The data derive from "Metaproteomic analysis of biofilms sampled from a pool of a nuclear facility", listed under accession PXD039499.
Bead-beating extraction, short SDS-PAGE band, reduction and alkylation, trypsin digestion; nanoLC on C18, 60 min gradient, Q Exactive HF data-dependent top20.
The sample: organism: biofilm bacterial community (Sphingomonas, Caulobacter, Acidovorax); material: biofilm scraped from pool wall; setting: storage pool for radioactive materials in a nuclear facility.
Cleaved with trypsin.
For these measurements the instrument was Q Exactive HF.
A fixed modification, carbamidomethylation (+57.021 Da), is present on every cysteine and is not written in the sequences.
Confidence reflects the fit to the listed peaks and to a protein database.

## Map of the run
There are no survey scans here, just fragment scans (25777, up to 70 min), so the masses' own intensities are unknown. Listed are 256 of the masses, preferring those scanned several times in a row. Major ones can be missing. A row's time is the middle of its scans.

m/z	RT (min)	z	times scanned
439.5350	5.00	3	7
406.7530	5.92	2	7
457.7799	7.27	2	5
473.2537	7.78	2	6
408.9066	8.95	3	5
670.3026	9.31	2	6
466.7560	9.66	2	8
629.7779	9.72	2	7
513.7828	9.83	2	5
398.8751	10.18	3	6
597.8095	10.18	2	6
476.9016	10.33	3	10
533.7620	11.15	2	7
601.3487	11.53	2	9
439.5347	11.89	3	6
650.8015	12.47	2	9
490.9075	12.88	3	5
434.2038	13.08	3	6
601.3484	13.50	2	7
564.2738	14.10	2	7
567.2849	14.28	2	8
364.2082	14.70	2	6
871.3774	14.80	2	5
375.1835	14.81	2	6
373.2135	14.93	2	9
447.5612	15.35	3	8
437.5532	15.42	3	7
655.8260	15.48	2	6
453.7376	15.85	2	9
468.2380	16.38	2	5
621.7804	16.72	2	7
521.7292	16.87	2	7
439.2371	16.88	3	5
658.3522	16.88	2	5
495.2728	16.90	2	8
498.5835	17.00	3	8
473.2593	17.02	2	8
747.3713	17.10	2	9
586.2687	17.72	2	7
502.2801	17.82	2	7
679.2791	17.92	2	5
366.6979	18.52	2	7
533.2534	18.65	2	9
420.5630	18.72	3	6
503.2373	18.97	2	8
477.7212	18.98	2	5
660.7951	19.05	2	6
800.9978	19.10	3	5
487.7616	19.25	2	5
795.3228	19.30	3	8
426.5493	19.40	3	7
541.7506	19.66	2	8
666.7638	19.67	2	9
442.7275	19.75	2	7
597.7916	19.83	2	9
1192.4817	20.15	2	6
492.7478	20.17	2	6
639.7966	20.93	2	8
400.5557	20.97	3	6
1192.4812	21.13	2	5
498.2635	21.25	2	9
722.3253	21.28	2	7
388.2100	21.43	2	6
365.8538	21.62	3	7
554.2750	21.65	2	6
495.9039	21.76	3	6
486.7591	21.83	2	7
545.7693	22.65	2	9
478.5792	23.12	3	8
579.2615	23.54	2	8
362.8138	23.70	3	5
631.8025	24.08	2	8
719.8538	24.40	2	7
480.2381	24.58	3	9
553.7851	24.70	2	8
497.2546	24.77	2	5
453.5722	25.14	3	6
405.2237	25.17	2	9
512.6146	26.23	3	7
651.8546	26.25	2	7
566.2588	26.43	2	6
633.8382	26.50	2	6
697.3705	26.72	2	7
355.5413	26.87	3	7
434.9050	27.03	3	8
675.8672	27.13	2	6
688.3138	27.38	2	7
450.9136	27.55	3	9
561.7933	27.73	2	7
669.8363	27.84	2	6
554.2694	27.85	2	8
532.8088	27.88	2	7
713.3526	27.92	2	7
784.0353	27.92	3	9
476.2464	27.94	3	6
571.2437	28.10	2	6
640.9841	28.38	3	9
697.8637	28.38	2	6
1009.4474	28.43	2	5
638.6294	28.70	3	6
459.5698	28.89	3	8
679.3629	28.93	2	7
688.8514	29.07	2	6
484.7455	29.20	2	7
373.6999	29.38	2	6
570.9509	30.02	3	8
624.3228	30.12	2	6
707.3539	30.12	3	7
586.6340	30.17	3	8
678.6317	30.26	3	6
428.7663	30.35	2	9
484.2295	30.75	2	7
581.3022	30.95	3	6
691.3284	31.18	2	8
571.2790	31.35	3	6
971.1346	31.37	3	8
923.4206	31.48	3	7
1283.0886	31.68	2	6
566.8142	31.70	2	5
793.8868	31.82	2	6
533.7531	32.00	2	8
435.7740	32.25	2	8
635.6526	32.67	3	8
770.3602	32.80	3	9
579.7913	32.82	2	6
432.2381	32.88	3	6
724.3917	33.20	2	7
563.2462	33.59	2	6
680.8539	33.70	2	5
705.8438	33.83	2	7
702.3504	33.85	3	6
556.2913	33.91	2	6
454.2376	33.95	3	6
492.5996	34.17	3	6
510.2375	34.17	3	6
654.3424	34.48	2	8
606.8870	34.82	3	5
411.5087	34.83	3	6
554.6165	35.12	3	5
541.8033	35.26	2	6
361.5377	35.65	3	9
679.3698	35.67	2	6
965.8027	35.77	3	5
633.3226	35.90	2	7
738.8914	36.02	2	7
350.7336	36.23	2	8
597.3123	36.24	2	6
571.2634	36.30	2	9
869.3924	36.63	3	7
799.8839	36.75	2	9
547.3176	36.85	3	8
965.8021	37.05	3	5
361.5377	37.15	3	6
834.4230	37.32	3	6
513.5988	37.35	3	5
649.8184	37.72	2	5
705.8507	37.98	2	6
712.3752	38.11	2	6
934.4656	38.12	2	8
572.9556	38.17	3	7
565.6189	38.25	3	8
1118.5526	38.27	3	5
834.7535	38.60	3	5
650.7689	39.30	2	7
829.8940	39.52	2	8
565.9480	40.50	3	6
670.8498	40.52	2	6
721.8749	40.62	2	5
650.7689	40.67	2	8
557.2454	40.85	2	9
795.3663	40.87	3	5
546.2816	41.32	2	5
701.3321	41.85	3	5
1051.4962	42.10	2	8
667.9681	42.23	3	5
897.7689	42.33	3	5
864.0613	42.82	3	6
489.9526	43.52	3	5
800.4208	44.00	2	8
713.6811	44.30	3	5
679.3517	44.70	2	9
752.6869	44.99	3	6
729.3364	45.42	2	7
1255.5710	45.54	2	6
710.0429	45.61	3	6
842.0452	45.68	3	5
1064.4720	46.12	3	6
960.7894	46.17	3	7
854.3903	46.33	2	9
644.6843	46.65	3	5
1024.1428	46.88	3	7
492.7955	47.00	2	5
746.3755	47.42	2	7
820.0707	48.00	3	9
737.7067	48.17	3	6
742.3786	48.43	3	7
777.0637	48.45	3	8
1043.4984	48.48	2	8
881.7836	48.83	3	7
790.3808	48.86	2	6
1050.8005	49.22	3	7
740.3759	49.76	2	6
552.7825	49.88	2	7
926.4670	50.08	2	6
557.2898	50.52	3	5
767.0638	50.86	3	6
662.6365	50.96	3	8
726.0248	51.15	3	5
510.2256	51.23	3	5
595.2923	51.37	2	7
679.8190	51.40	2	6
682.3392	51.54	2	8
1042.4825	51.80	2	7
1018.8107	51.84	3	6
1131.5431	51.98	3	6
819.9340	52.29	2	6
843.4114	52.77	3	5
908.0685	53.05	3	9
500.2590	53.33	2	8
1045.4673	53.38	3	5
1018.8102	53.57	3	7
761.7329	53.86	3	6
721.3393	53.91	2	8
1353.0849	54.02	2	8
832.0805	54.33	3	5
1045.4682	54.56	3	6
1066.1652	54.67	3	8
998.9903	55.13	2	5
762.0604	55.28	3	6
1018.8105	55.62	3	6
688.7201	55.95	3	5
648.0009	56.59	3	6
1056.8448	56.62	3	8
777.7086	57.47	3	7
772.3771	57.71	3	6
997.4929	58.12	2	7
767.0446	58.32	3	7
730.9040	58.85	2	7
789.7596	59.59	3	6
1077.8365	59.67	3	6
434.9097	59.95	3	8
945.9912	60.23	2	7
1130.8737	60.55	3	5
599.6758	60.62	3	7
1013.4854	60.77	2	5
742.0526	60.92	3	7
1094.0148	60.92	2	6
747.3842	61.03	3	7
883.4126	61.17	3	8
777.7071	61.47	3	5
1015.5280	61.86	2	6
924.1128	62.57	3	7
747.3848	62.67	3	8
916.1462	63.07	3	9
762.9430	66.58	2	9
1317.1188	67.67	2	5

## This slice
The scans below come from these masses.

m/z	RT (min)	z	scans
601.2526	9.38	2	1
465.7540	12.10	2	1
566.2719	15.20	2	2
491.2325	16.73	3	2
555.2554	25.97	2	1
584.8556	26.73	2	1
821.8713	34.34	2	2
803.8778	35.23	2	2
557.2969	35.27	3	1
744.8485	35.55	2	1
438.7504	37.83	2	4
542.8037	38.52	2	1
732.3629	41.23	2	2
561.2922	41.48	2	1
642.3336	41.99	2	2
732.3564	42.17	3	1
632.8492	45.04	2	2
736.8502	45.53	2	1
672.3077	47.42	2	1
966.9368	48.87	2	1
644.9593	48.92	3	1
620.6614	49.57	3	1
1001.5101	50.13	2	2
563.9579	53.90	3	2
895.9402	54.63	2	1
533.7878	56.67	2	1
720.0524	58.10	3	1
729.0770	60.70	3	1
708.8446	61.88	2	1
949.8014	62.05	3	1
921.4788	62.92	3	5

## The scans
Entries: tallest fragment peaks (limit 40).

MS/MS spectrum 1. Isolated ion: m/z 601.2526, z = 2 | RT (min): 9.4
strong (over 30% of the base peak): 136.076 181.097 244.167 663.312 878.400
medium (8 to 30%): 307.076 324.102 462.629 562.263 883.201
First choice: YCSQTSACPK 0.90
What each peak is: 136.08 (imm. Y), 244.17 (y2), 324.10 (b2), 562.26 (y5), 663.31 (y6), 878.40 (y8)

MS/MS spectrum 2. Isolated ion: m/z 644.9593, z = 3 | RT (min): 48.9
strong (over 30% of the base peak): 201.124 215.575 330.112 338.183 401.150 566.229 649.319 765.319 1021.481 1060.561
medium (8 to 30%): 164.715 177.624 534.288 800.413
First choice: EM[Oxidation]AAFAQFGSDLDASTQK 0.90
What each peak is: 330.11 (b3-H2O), 401.15 (b4-H2O), 534.29 (y5), 566.23 (b5), 649.32 (y6), 765.32 (b7), 1021.48 (y10)

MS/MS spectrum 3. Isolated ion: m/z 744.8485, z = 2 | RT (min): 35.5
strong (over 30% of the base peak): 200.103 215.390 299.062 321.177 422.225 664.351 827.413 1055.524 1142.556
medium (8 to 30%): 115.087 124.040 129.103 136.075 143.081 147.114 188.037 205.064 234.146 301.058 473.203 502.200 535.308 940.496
First choice: AAGM[Oxidation]SDLYEITSSK 0.99
What each peak is: 115.09 (a2), 129.10 (y1-H2O), 136.08 (imm. Y), 143.08 (b2), 147.11 (y1), 200.10 (b3), 205.06 (GM[Oxidation] internal), 234.15 (y2), 321.18 (y3), 422.23 (y4), 535.31 (y5), 664.35 (y6), 827.41 (y7), 940.50 (y8), 1055.52 (y9), 1142.56 (y10)

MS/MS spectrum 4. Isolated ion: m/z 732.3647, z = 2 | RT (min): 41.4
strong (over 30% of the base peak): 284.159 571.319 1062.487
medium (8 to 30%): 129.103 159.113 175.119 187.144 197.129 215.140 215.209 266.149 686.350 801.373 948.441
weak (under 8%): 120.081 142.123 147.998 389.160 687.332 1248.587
First choice: LTSVNFDDPEAVR at M+1 0.99
What each peak is: 120.08 (imm. F), 175.12 (y1), 187.14 (a2), 197.13 (b2-H2O), 215.14 (b2), 284.16 (b3-H2O), 571.32 (y5), 686.35 (y6), 801.37 (y7), 948.44 (y8), 1062.49 (y9), 1248.59 (y11)

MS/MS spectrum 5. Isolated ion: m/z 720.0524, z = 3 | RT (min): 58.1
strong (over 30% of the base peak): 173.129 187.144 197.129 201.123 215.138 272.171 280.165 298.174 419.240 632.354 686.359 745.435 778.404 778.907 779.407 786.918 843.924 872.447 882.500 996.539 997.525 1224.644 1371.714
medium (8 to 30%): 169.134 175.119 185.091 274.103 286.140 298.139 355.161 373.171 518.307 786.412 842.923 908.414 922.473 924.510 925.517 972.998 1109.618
First choice: LTTVGDTVFDLNHLNVFPR 0.90
What each peak is: 173.13 (TV-CO internal), 175.12 (y1), 187.14 (a2), 197.13 (b2-H2O), 201.12 (TV internal), 215.14 (b2), 272.17 (y2), 274.10 (GDT internal), 298.17 (b3-H2O), 373.17 (TVGD internal), 419.24 (y3), 518.31 (y4), 632.35 (y5), 686.36 (y11++), 745.44 (y6), 786.41 (y13++), 843.92 (y14++), 872.45 (y15++), 882.50 (y7), 996.54 (y8), 1109.62 (y9), 1224.64 (y10), 1371.71 (y11)

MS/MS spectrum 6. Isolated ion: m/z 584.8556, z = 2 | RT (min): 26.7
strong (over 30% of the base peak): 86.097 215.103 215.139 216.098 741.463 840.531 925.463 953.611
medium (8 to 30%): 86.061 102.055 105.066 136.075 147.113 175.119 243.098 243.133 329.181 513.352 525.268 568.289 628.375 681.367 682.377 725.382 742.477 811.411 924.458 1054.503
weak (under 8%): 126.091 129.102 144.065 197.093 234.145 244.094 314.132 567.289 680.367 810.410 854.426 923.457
First choice: SQIVLDRPIK 0.99
What each peak is: 86.10 (imm. L/I), 129.10 (y1-H2O), 147.11 (y1), 216.10 (b2), 329.18 (b3), 513.35 (y4), 628.38 (y5), 741.46 (y6), 840.53 (y7), 953.61 (y8)

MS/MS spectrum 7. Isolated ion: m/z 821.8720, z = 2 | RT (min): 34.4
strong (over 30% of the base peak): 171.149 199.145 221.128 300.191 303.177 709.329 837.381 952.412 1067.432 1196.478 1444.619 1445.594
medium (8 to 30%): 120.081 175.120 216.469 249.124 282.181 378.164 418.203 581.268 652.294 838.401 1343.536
First choice: VVTFEDDQGAYDQR 0.99
What each peak is: 120.08 (imm. F), 171.15 (a2), 175.12 (y1), 199.15 (b2), 221.13 (TF-CO internal), 249.12 (TF internal), 282.18 (b3-H2O), 300.19 (b3), 303.18 (y2), 378.16 (TFE internal), 418.20 (y3), 581.27 (y4), 652.29 (y5), 709.33 (y6), 837.38 (y7), 952.41 (y8), 1067.43 (y9), 1196.48 (y10), 1343.54 (y11), 1444.62 (y12)

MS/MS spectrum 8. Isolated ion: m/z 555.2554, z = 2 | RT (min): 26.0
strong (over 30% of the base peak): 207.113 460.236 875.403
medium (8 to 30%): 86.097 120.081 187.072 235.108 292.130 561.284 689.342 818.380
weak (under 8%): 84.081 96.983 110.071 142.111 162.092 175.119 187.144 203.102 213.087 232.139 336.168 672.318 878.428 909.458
First choice: SFGEQTPMGR 0.99
What each peak is: 120.08 (imm. F), 175.12 (y1), 187.07 (GE internal), 207.11 (a2), 232.14 (y2), 235.11 (b2), 292.13 (b3), 336.17 (y6-H2O++), 460.24 (y4), 561.28 (y5), 672.32 (y6-NH3), 689.34 (y6), 818.38 (y7), 875.40 (y8)

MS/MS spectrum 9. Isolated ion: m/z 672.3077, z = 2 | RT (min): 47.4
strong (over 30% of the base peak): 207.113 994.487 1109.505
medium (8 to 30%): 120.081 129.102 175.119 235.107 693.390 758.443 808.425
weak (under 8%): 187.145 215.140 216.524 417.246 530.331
First choice: SFDGEDYILER 0.99
What each peak is: 120.08 (imm. F), 175.12 (y1), 207.11 (a2), 235.11 (b2), 417.25 (y3), 530.33 (y4), 693.39 (y5), 808.43 (y6), 994.49 (y8), 1109.51 (y9)

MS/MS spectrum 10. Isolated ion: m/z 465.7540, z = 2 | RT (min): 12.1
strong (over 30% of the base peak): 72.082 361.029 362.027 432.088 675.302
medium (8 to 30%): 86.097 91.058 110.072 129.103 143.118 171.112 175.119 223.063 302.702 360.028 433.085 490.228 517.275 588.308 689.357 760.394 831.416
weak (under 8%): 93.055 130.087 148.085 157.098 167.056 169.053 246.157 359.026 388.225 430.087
First choice: VAATAENVR 0.99
What each peak is: 72.08 (imm. V), 143.12 (a2), 171.11 (b2), 175.12 (y1), 388.23 (y3), 517.28 (y4), 588.31 (y5), 689.36 (y6), 760.39 (y7), 831.42 (y8)

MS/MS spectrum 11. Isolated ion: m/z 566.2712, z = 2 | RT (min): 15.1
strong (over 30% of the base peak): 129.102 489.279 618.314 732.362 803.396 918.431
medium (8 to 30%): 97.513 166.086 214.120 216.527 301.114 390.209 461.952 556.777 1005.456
First choice: GGVDANEVNTR 0.99
What each peak is: 214.12 (b3), 301.11 (DAN internal), 390.21 (y3), 489.28 (y4), 618.31 (y5), 732.36 (y6), 803.40 (y7), 918.43 (y8)

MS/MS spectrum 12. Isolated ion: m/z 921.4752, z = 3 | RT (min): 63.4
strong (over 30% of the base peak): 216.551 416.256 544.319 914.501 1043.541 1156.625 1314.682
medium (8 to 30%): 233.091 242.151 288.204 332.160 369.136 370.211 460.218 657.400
First choice: YCVQLSQIQSQISALEEQLQQIR 0.90
What each peak is: 288.20 (y2), 416.26 (y3), 544.32 (y4), 657.40 (y5), 914.50 (y7), 1043.54 (y8), 1156.63 (y9), 1314.68 (y11)

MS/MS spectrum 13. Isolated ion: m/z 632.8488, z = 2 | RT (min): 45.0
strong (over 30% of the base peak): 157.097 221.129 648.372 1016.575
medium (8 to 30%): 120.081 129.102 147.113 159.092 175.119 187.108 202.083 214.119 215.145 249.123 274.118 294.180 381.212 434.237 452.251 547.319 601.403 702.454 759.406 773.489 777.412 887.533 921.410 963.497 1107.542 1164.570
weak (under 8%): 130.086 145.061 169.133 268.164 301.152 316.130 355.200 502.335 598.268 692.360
First choice: TFENATVTLIR 0.99
What each peak is: 120.08 (imm. F), 175.12 (y1), 221.13 (a2), 249.12 (b2), 502.34 (y4), 601.40 (y5), 702.45 (y6), 773.49 (y7), 887.53 (y8), 1016.58 (y9)

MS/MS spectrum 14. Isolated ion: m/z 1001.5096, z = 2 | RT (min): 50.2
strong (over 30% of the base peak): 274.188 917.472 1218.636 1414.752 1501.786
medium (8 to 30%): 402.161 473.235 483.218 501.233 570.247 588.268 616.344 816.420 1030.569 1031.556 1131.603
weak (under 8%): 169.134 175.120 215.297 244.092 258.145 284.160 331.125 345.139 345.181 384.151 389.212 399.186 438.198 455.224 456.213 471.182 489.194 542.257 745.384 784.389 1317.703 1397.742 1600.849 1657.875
First choice: GADTGVSPVSTITAENLDVR 0.99
What each peak is: 175.12 (y1), 244.09 (b3), 258.15 (TGV internal), 274.19 (y2), 284.16 (VSP internal), 345.14 (b4), 384.15 (b5-H2O), 389.21 (y3), 402.16 (b5), 473.24 (a6), 483.22 (b6-H2O), 501.23 (b6), 570.25 (b7-H2O), 588.27 (b7), 616.34 (y5), 745.38 (y6), 784.39 (b9), 816.42 (y7), 917.47 (y8), 1030.57 (y9), 1131.60 (y10), 1218.64 (y11), 1317.70 (y12), 1397.74 (y13-NH3), 1414.75 (y13), 1501.79 (y14), 1600.85 (y15), 1657.88 (y16)

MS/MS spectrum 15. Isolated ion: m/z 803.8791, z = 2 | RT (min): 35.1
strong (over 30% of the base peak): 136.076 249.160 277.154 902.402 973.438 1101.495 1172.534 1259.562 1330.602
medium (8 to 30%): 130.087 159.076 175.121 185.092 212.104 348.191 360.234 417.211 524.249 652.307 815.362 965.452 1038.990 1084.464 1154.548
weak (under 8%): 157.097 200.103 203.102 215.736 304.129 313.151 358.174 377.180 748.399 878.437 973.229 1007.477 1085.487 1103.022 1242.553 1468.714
First choice: YIASAQASYQFSDR 0.99
What each peak is: 136.08 (imm. Y), 159.08 (AS internal), 175.12 (y1), 200.10 (AQ internal), 249.16 (a2), 277.15 (b2), 348.19 (b3), 358.17 (ASAQ internal), 377.18 (y3), 417.21 (b4-H2O), 524.25 (y4), 652.31 (y5), 815.36 (y6), 902.40 (y7), 973.44 (y8), 1084.46 (y9-NH3), 1101.50 (y9), 1172.53 (y10), 1242.55 (y11-NH3), 1259.56 (y11), 1330.60 (y12)

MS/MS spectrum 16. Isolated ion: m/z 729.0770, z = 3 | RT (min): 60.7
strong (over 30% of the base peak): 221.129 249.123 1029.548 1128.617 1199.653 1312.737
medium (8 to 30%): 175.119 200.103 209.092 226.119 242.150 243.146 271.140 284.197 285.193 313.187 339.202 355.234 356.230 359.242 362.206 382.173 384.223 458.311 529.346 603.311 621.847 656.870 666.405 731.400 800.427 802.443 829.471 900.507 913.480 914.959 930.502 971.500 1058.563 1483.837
First choice: TFLQAAAGILAVEAYHAAIVR 0.99
What each peak is: 175.12 (y1), 200.10 (QA internal), 221.13 (a2), 242.15 (LQ internal), 249.12 (b2), 271.14 (QAA internal), 284.20 (GIL internal), 313.19 (LQA internal), 355.23 (AGIL internal), 362.21 (b3), 384.22 (LQAA internal), 458.31 (y4), 529.35 (y5), 656.87 (y12++), 666.41 (y6), 829.47 (y7), 900.51 (y8), 1029.55 (y9), 1128.62 (y10), 1199.65 (y11), 1312.74 (y12)
Further peaks fit a co-eluting peptide: NKLNDLEDALQQAKEDLAR, 3+, precursor 728.71. Ions: 243.15 (b2), 356.23 (b3), 359.24 (y3), 603.31 (y5), 731.40 (y6), 802.44 (y7), 930.50 (y8), 1058.56 (y9)

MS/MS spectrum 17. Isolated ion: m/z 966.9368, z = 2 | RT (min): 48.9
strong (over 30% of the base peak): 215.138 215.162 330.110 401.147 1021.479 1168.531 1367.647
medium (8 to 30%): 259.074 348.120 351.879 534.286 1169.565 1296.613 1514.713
First choice: EM[Oxidation]AAFAQFGSDLDASTQK 0.90
What each peak is: 259.07 (b2-H2O), 330.11 (b3-H2O), 348.12 (b3), 401.15 (b4-H2O), 534.29 (y5), 1021.48 (y10), 1168.53 (y11), 1296.61 (y12), 1367.65 (y13), 1514.71 (y14)

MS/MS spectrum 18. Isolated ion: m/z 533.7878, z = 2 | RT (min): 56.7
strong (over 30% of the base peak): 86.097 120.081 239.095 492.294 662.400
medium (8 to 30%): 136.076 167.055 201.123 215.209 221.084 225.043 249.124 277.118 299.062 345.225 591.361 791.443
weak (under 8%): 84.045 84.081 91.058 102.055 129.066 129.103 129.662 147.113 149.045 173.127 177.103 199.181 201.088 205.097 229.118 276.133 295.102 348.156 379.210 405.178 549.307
First choice: AGFEAVFGRL 0.99
What each peak is: 84.05 (imm. E-H2O), 86.10 (imm. L/I), 102.06 (imm. E), 120.08 (imm. F), 129.07 (b2), 177.10 (GF-CO internal), 201.09 (EA internal), 205.10 (GF internal), 249.12 (FE-CO internal), 276.13 (b3), 277.12 (FE internal), 345.23 (y3), 348.16 (FEA internal), 405.18 (b4), 492.29 (y4), 591.36 (y5), 662.40 (y6), 791.44 (y7)

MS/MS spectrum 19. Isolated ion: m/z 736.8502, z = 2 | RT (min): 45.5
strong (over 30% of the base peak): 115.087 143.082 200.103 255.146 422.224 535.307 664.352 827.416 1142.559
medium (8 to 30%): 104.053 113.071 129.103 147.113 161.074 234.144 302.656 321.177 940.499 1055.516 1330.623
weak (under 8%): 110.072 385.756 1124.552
Compared with scan 3, the neutral mass is about 16.00 Da lighter. The peaks in common include that scan's y3, y4, y5, y6, y7, y8, y9 and y10.
First choice: AAGMSDLYEITSSK 0.99
What each peak is: 104.05 (imm. M), 115.09 (a2), 129.10 (y1-H2O), 143.08 (b2), 147.11 (y1), 200.10 (b3), 234.14 (y2), 321.18 (y3), 422.22 (y4), 535.31 (y5), 664.35 (y6), 827.42 (y7), 940.50 (y8), 1055.52 (y9), 1124.55 (y10-H2O), 1142.56 (y10), 1330.62 (y12)

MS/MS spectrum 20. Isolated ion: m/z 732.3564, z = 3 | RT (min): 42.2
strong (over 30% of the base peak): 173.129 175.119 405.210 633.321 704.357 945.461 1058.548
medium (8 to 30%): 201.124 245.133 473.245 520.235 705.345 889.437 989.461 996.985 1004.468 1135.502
First choice: SLSSGRDELLMDNAAIDTER at M+2 0.99
What each peak is: 173.13 (a2), 175.12 (y1), 201.12 (b2), 245.13 (LM internal), 405.21 (y3), 473.25 (LLMD internal), 520.24 (y4), 633.32 (y5), 704.36 (y6), 889.44 (y8), 945.46 (b9), 1004.47 (y9), 1058.55 (b10), 1135.50 (y10)

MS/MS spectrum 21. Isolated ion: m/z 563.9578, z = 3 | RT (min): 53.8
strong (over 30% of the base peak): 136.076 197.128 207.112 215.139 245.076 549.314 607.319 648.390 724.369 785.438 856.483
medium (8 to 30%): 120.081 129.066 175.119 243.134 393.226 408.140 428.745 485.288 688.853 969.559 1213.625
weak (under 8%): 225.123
First choice: EIAYDEIAHVNFLR 0.99
What each peak is: 120.08 (imm. F), 136.08 (imm. Y), 175.12 (y1), 215.14 (a2), 225.12 (b2-H2O), 243.13 (b2), 245.08 (DE internal), 393.23 (y6++), 408.14 (YDE internal), 428.75 (y7++), 485.29 (y8++), 549.31 (y4), 607.32 (y10++), 648.39 (y5), 688.85 (y11++), 724.37 (y12++), 785.44 (y6), 856.48 (y7), 969.56 (y8), 1213.63 (y10)

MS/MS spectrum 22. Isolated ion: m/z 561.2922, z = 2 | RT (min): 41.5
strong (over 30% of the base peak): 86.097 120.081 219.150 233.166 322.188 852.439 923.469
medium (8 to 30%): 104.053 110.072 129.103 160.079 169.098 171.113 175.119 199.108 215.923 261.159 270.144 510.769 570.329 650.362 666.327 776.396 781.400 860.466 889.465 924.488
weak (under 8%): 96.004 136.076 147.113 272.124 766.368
First choice: TPAAMNTFLR 0.99
What each peak is: 86.10 (imm. L/I), 104.05 (imm. M), 120.08 (imm. F), 169.10 (PA internal), 171.11 (a2), 175.12 (y1), 199.11 (b2), 233.17 (FL-CO internal), 261.16 (FL internal), 270.14 (b3), 510.77 (y9++), 650.36 (y5), 781.40 (y6), 852.44 (y7), 923.47 (y8)

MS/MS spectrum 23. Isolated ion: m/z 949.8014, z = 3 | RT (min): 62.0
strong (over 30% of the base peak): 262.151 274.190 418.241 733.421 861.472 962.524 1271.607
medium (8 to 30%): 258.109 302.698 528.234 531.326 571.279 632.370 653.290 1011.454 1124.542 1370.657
First choice: AGEIAEVGEFFSFGTNDLTQTTLGVSR at M+1 0.90
What each peak is: 258.11 (b3), 262.15 (y2), 418.24 (y4), 531.33 (y5), 571.28 (b6), 632.37 (y6), 733.42 (y7), 861.47 (y8), 962.52 (y9)

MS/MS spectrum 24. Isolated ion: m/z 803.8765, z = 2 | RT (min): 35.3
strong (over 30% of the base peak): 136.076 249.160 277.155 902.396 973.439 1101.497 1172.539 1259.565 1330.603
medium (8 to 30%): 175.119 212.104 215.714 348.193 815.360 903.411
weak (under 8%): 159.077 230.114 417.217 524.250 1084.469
Same precursor as scan 15 and at about the same time. The peaks in common include scan 15's y1, y4, y7, y8, y9, y10, y11 and y12.
First choice: YIASAQASYQFSDR 0.99
What each peak is: 136.08 (imm. Y), 159.08 (AS internal), 175.12 (y1), 212.10 (ASA-H2O internal), 230.11 (ASA internal), 249.16 (a2), 277.16 (b2), 348.19 (b3), 417.22 (b4-H2O), 524.25 (y4), 902.40 (y7), 973.44 (y8), 1084.47 (y9-NH3), 1101.50 (y9), 1172.54 (y10), 1259.57 (y11), 1330.60 (y12)

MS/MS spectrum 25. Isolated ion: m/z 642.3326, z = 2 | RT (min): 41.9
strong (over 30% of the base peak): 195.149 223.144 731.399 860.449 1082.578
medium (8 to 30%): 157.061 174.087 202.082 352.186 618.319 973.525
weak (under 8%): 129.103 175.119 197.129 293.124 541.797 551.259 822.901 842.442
First choice: none found

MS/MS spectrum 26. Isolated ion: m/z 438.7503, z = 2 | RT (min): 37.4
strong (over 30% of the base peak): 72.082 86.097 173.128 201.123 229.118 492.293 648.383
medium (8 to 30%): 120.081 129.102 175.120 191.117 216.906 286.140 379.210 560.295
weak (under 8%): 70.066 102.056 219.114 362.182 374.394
First choice: VEGVIFGR 0.99
What each peak is: 72.08 (imm. V), 86.10 (imm. L/I), 102.06 (imm. E), 120.08 (imm. F), 175.12 (y1), 201.12 (a2), 229.12 (b2), 286.14 (b3), 362.18 (y3-NH3), 379.21 (y3), 492.29 (y4), 648.38 (y6)

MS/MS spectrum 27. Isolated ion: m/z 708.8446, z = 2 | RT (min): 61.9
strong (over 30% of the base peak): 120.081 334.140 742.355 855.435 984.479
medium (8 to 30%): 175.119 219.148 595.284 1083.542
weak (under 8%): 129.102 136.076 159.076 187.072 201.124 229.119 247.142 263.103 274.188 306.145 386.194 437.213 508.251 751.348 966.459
First choice: ADFVELFSAFDR 0.99
What each peak is: 120.08 (imm. F), 159.08 (a2), 175.12 (y1), 187.07 (b2), 201.12 (VE-CO internal), 219.15 (FV-CO internal), 229.12 (VE internal), 247.14 (FV internal), 263.10 (DF internal), 306.15 (a3), 334.14 (b3), 437.21 (y3), 508.25 (y4), 595.28 (y5), 742.36 (y6), 855.44 (y7), 966.46 (y8-H2O), 984.48 (y8), 1083.54 (y9)

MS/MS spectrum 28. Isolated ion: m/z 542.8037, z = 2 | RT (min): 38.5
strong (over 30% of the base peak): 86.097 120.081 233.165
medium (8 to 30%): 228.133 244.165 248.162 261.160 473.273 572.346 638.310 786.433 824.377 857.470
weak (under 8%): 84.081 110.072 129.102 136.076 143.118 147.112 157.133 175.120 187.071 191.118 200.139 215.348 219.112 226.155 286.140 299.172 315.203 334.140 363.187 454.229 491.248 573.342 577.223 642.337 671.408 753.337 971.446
First choice: GGIADVVSAAPK 0.99
What each peak is: 84.08 (imm. K-NH3), 86.10 (imm. L/I), 129.10 (y1-H2O), 147.11 (y1), 187.07 (AD internal), 200.14 (a3), 226.16 (y2-H2O), 228.13 (b3), 244.17 (y2), 286.14 (ADV internal), 299.17 (b4), 315.20 (y3), 473.27 (y5), 572.35 (y6), 671.41 (y7), 786.43 (y8), 857.47 (y9)

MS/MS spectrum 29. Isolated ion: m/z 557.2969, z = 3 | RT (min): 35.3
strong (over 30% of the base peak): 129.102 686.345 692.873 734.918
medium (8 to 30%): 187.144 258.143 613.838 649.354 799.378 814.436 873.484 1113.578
First choice: DGLSAIGEIKPGQQEK 0.90
What each peak is: 129.10 (y1-H2O), 258.14 (a3), 613.84 (y11++), 649.35 (y12++), 686.35 (y6), 692.87 (y13++), 814.44 (y7), 1113.58 (y10)

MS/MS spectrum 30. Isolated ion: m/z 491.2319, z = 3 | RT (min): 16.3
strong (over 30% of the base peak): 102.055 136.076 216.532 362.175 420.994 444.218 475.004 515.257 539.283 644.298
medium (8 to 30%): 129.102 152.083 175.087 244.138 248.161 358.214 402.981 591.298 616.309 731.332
First choice: unassigned

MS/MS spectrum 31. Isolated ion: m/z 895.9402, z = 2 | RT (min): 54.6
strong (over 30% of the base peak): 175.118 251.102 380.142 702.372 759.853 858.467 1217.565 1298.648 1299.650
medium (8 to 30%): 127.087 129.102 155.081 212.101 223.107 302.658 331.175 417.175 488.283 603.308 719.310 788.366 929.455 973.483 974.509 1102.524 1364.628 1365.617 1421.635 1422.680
First choice: ITGPGFDEDGVVDAIER at M+1 0.99
What each peak is: 127.09 (GP-CO internal), 155.08 (GP internal), 175.12 (y1), 212.10 (GPG internal), 417.18 (PGFD internal), 488.28 (y4), 603.31 (y5), 702.37 (y6), 759.85 (y14++), 788.37 (y15++), 858.47 (y8), 973.48 (y9), 1102.52 (y10), 1217.57 (y11), 1364.63 (y12), 1421.64 (y13)

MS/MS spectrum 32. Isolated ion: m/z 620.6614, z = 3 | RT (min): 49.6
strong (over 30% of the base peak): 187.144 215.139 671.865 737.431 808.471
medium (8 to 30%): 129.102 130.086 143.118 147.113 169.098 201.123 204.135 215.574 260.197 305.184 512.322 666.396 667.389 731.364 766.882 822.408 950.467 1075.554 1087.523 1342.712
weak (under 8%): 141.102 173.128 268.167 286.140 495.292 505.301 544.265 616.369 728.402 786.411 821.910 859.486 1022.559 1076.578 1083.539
First choice: TLLAGGFLHGDCITVTGK 0.99
What each peak is: 129.10 (y1-H2O), 130.09 (y1-NH3), 147.11 (y1), 173.13 (TV-CO internal), 187.14 (a2), 201.12 (TV internal), 204.14 (y2), 215.14 (b2), 305.18 (y3), 495.29 (b6-H2O), 505.30 (y5), 544.27 (y10++), 731.36 (y14++), 766.88 (y15++), 950.47 (y9), 1087.52 (y10)

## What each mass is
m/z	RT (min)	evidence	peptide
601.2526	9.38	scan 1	YCSQTSACPK
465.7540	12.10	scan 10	VAATAENVR
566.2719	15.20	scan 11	GGVDANEVNTR
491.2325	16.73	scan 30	no label
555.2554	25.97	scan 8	SFGEQTPMGR
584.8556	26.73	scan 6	SQIVLDRPIK
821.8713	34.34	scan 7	VVTFEDDQGAYDQR
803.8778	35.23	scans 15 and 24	YIASAQASYQFSDR
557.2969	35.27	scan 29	DGLSAIGEIKPGQQEK
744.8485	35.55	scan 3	AAGM[Oxidation]SDLYEITSSK
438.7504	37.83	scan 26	VEGVIFGR
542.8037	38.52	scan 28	GGIADVVSAAPK
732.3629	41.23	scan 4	LTSVNFDDPEAVR at M+1
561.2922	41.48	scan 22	TPAAMNTFLR
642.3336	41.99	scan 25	no label
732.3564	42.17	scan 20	SLSSGRDELLMDNAAIDTER at M+2
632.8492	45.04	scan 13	TFENATVTLIR
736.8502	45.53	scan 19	AAGMSDLYEITSSK
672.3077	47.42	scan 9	SFDGEDYILER
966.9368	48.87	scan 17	EM[Oxidation]AAFAQFGSDLDASTQK
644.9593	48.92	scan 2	EM[Oxidation]AAFAQFGSDLDASTQK
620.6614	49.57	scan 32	TLLAGGFLHGDCITVTGK
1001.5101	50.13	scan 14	GADTGVSPVSTITAENLDVR
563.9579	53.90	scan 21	EIAYDEIAHVNFLR
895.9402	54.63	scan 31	ITGPGFDEDGVVDAIER at M+1
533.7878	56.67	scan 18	AGFEAVFGRL
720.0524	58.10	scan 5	LTTVGDTVFDLNHLNVFPR
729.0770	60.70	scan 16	TFLQAAAGILAVEAYHAAIVR
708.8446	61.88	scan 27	ADFVELFSAFDR
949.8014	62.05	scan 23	AGEIAEVGEFFSFGTNDLTQTTLGVSR at M+1
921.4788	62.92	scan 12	YCVQLSQIQSQISALEEQLQQIR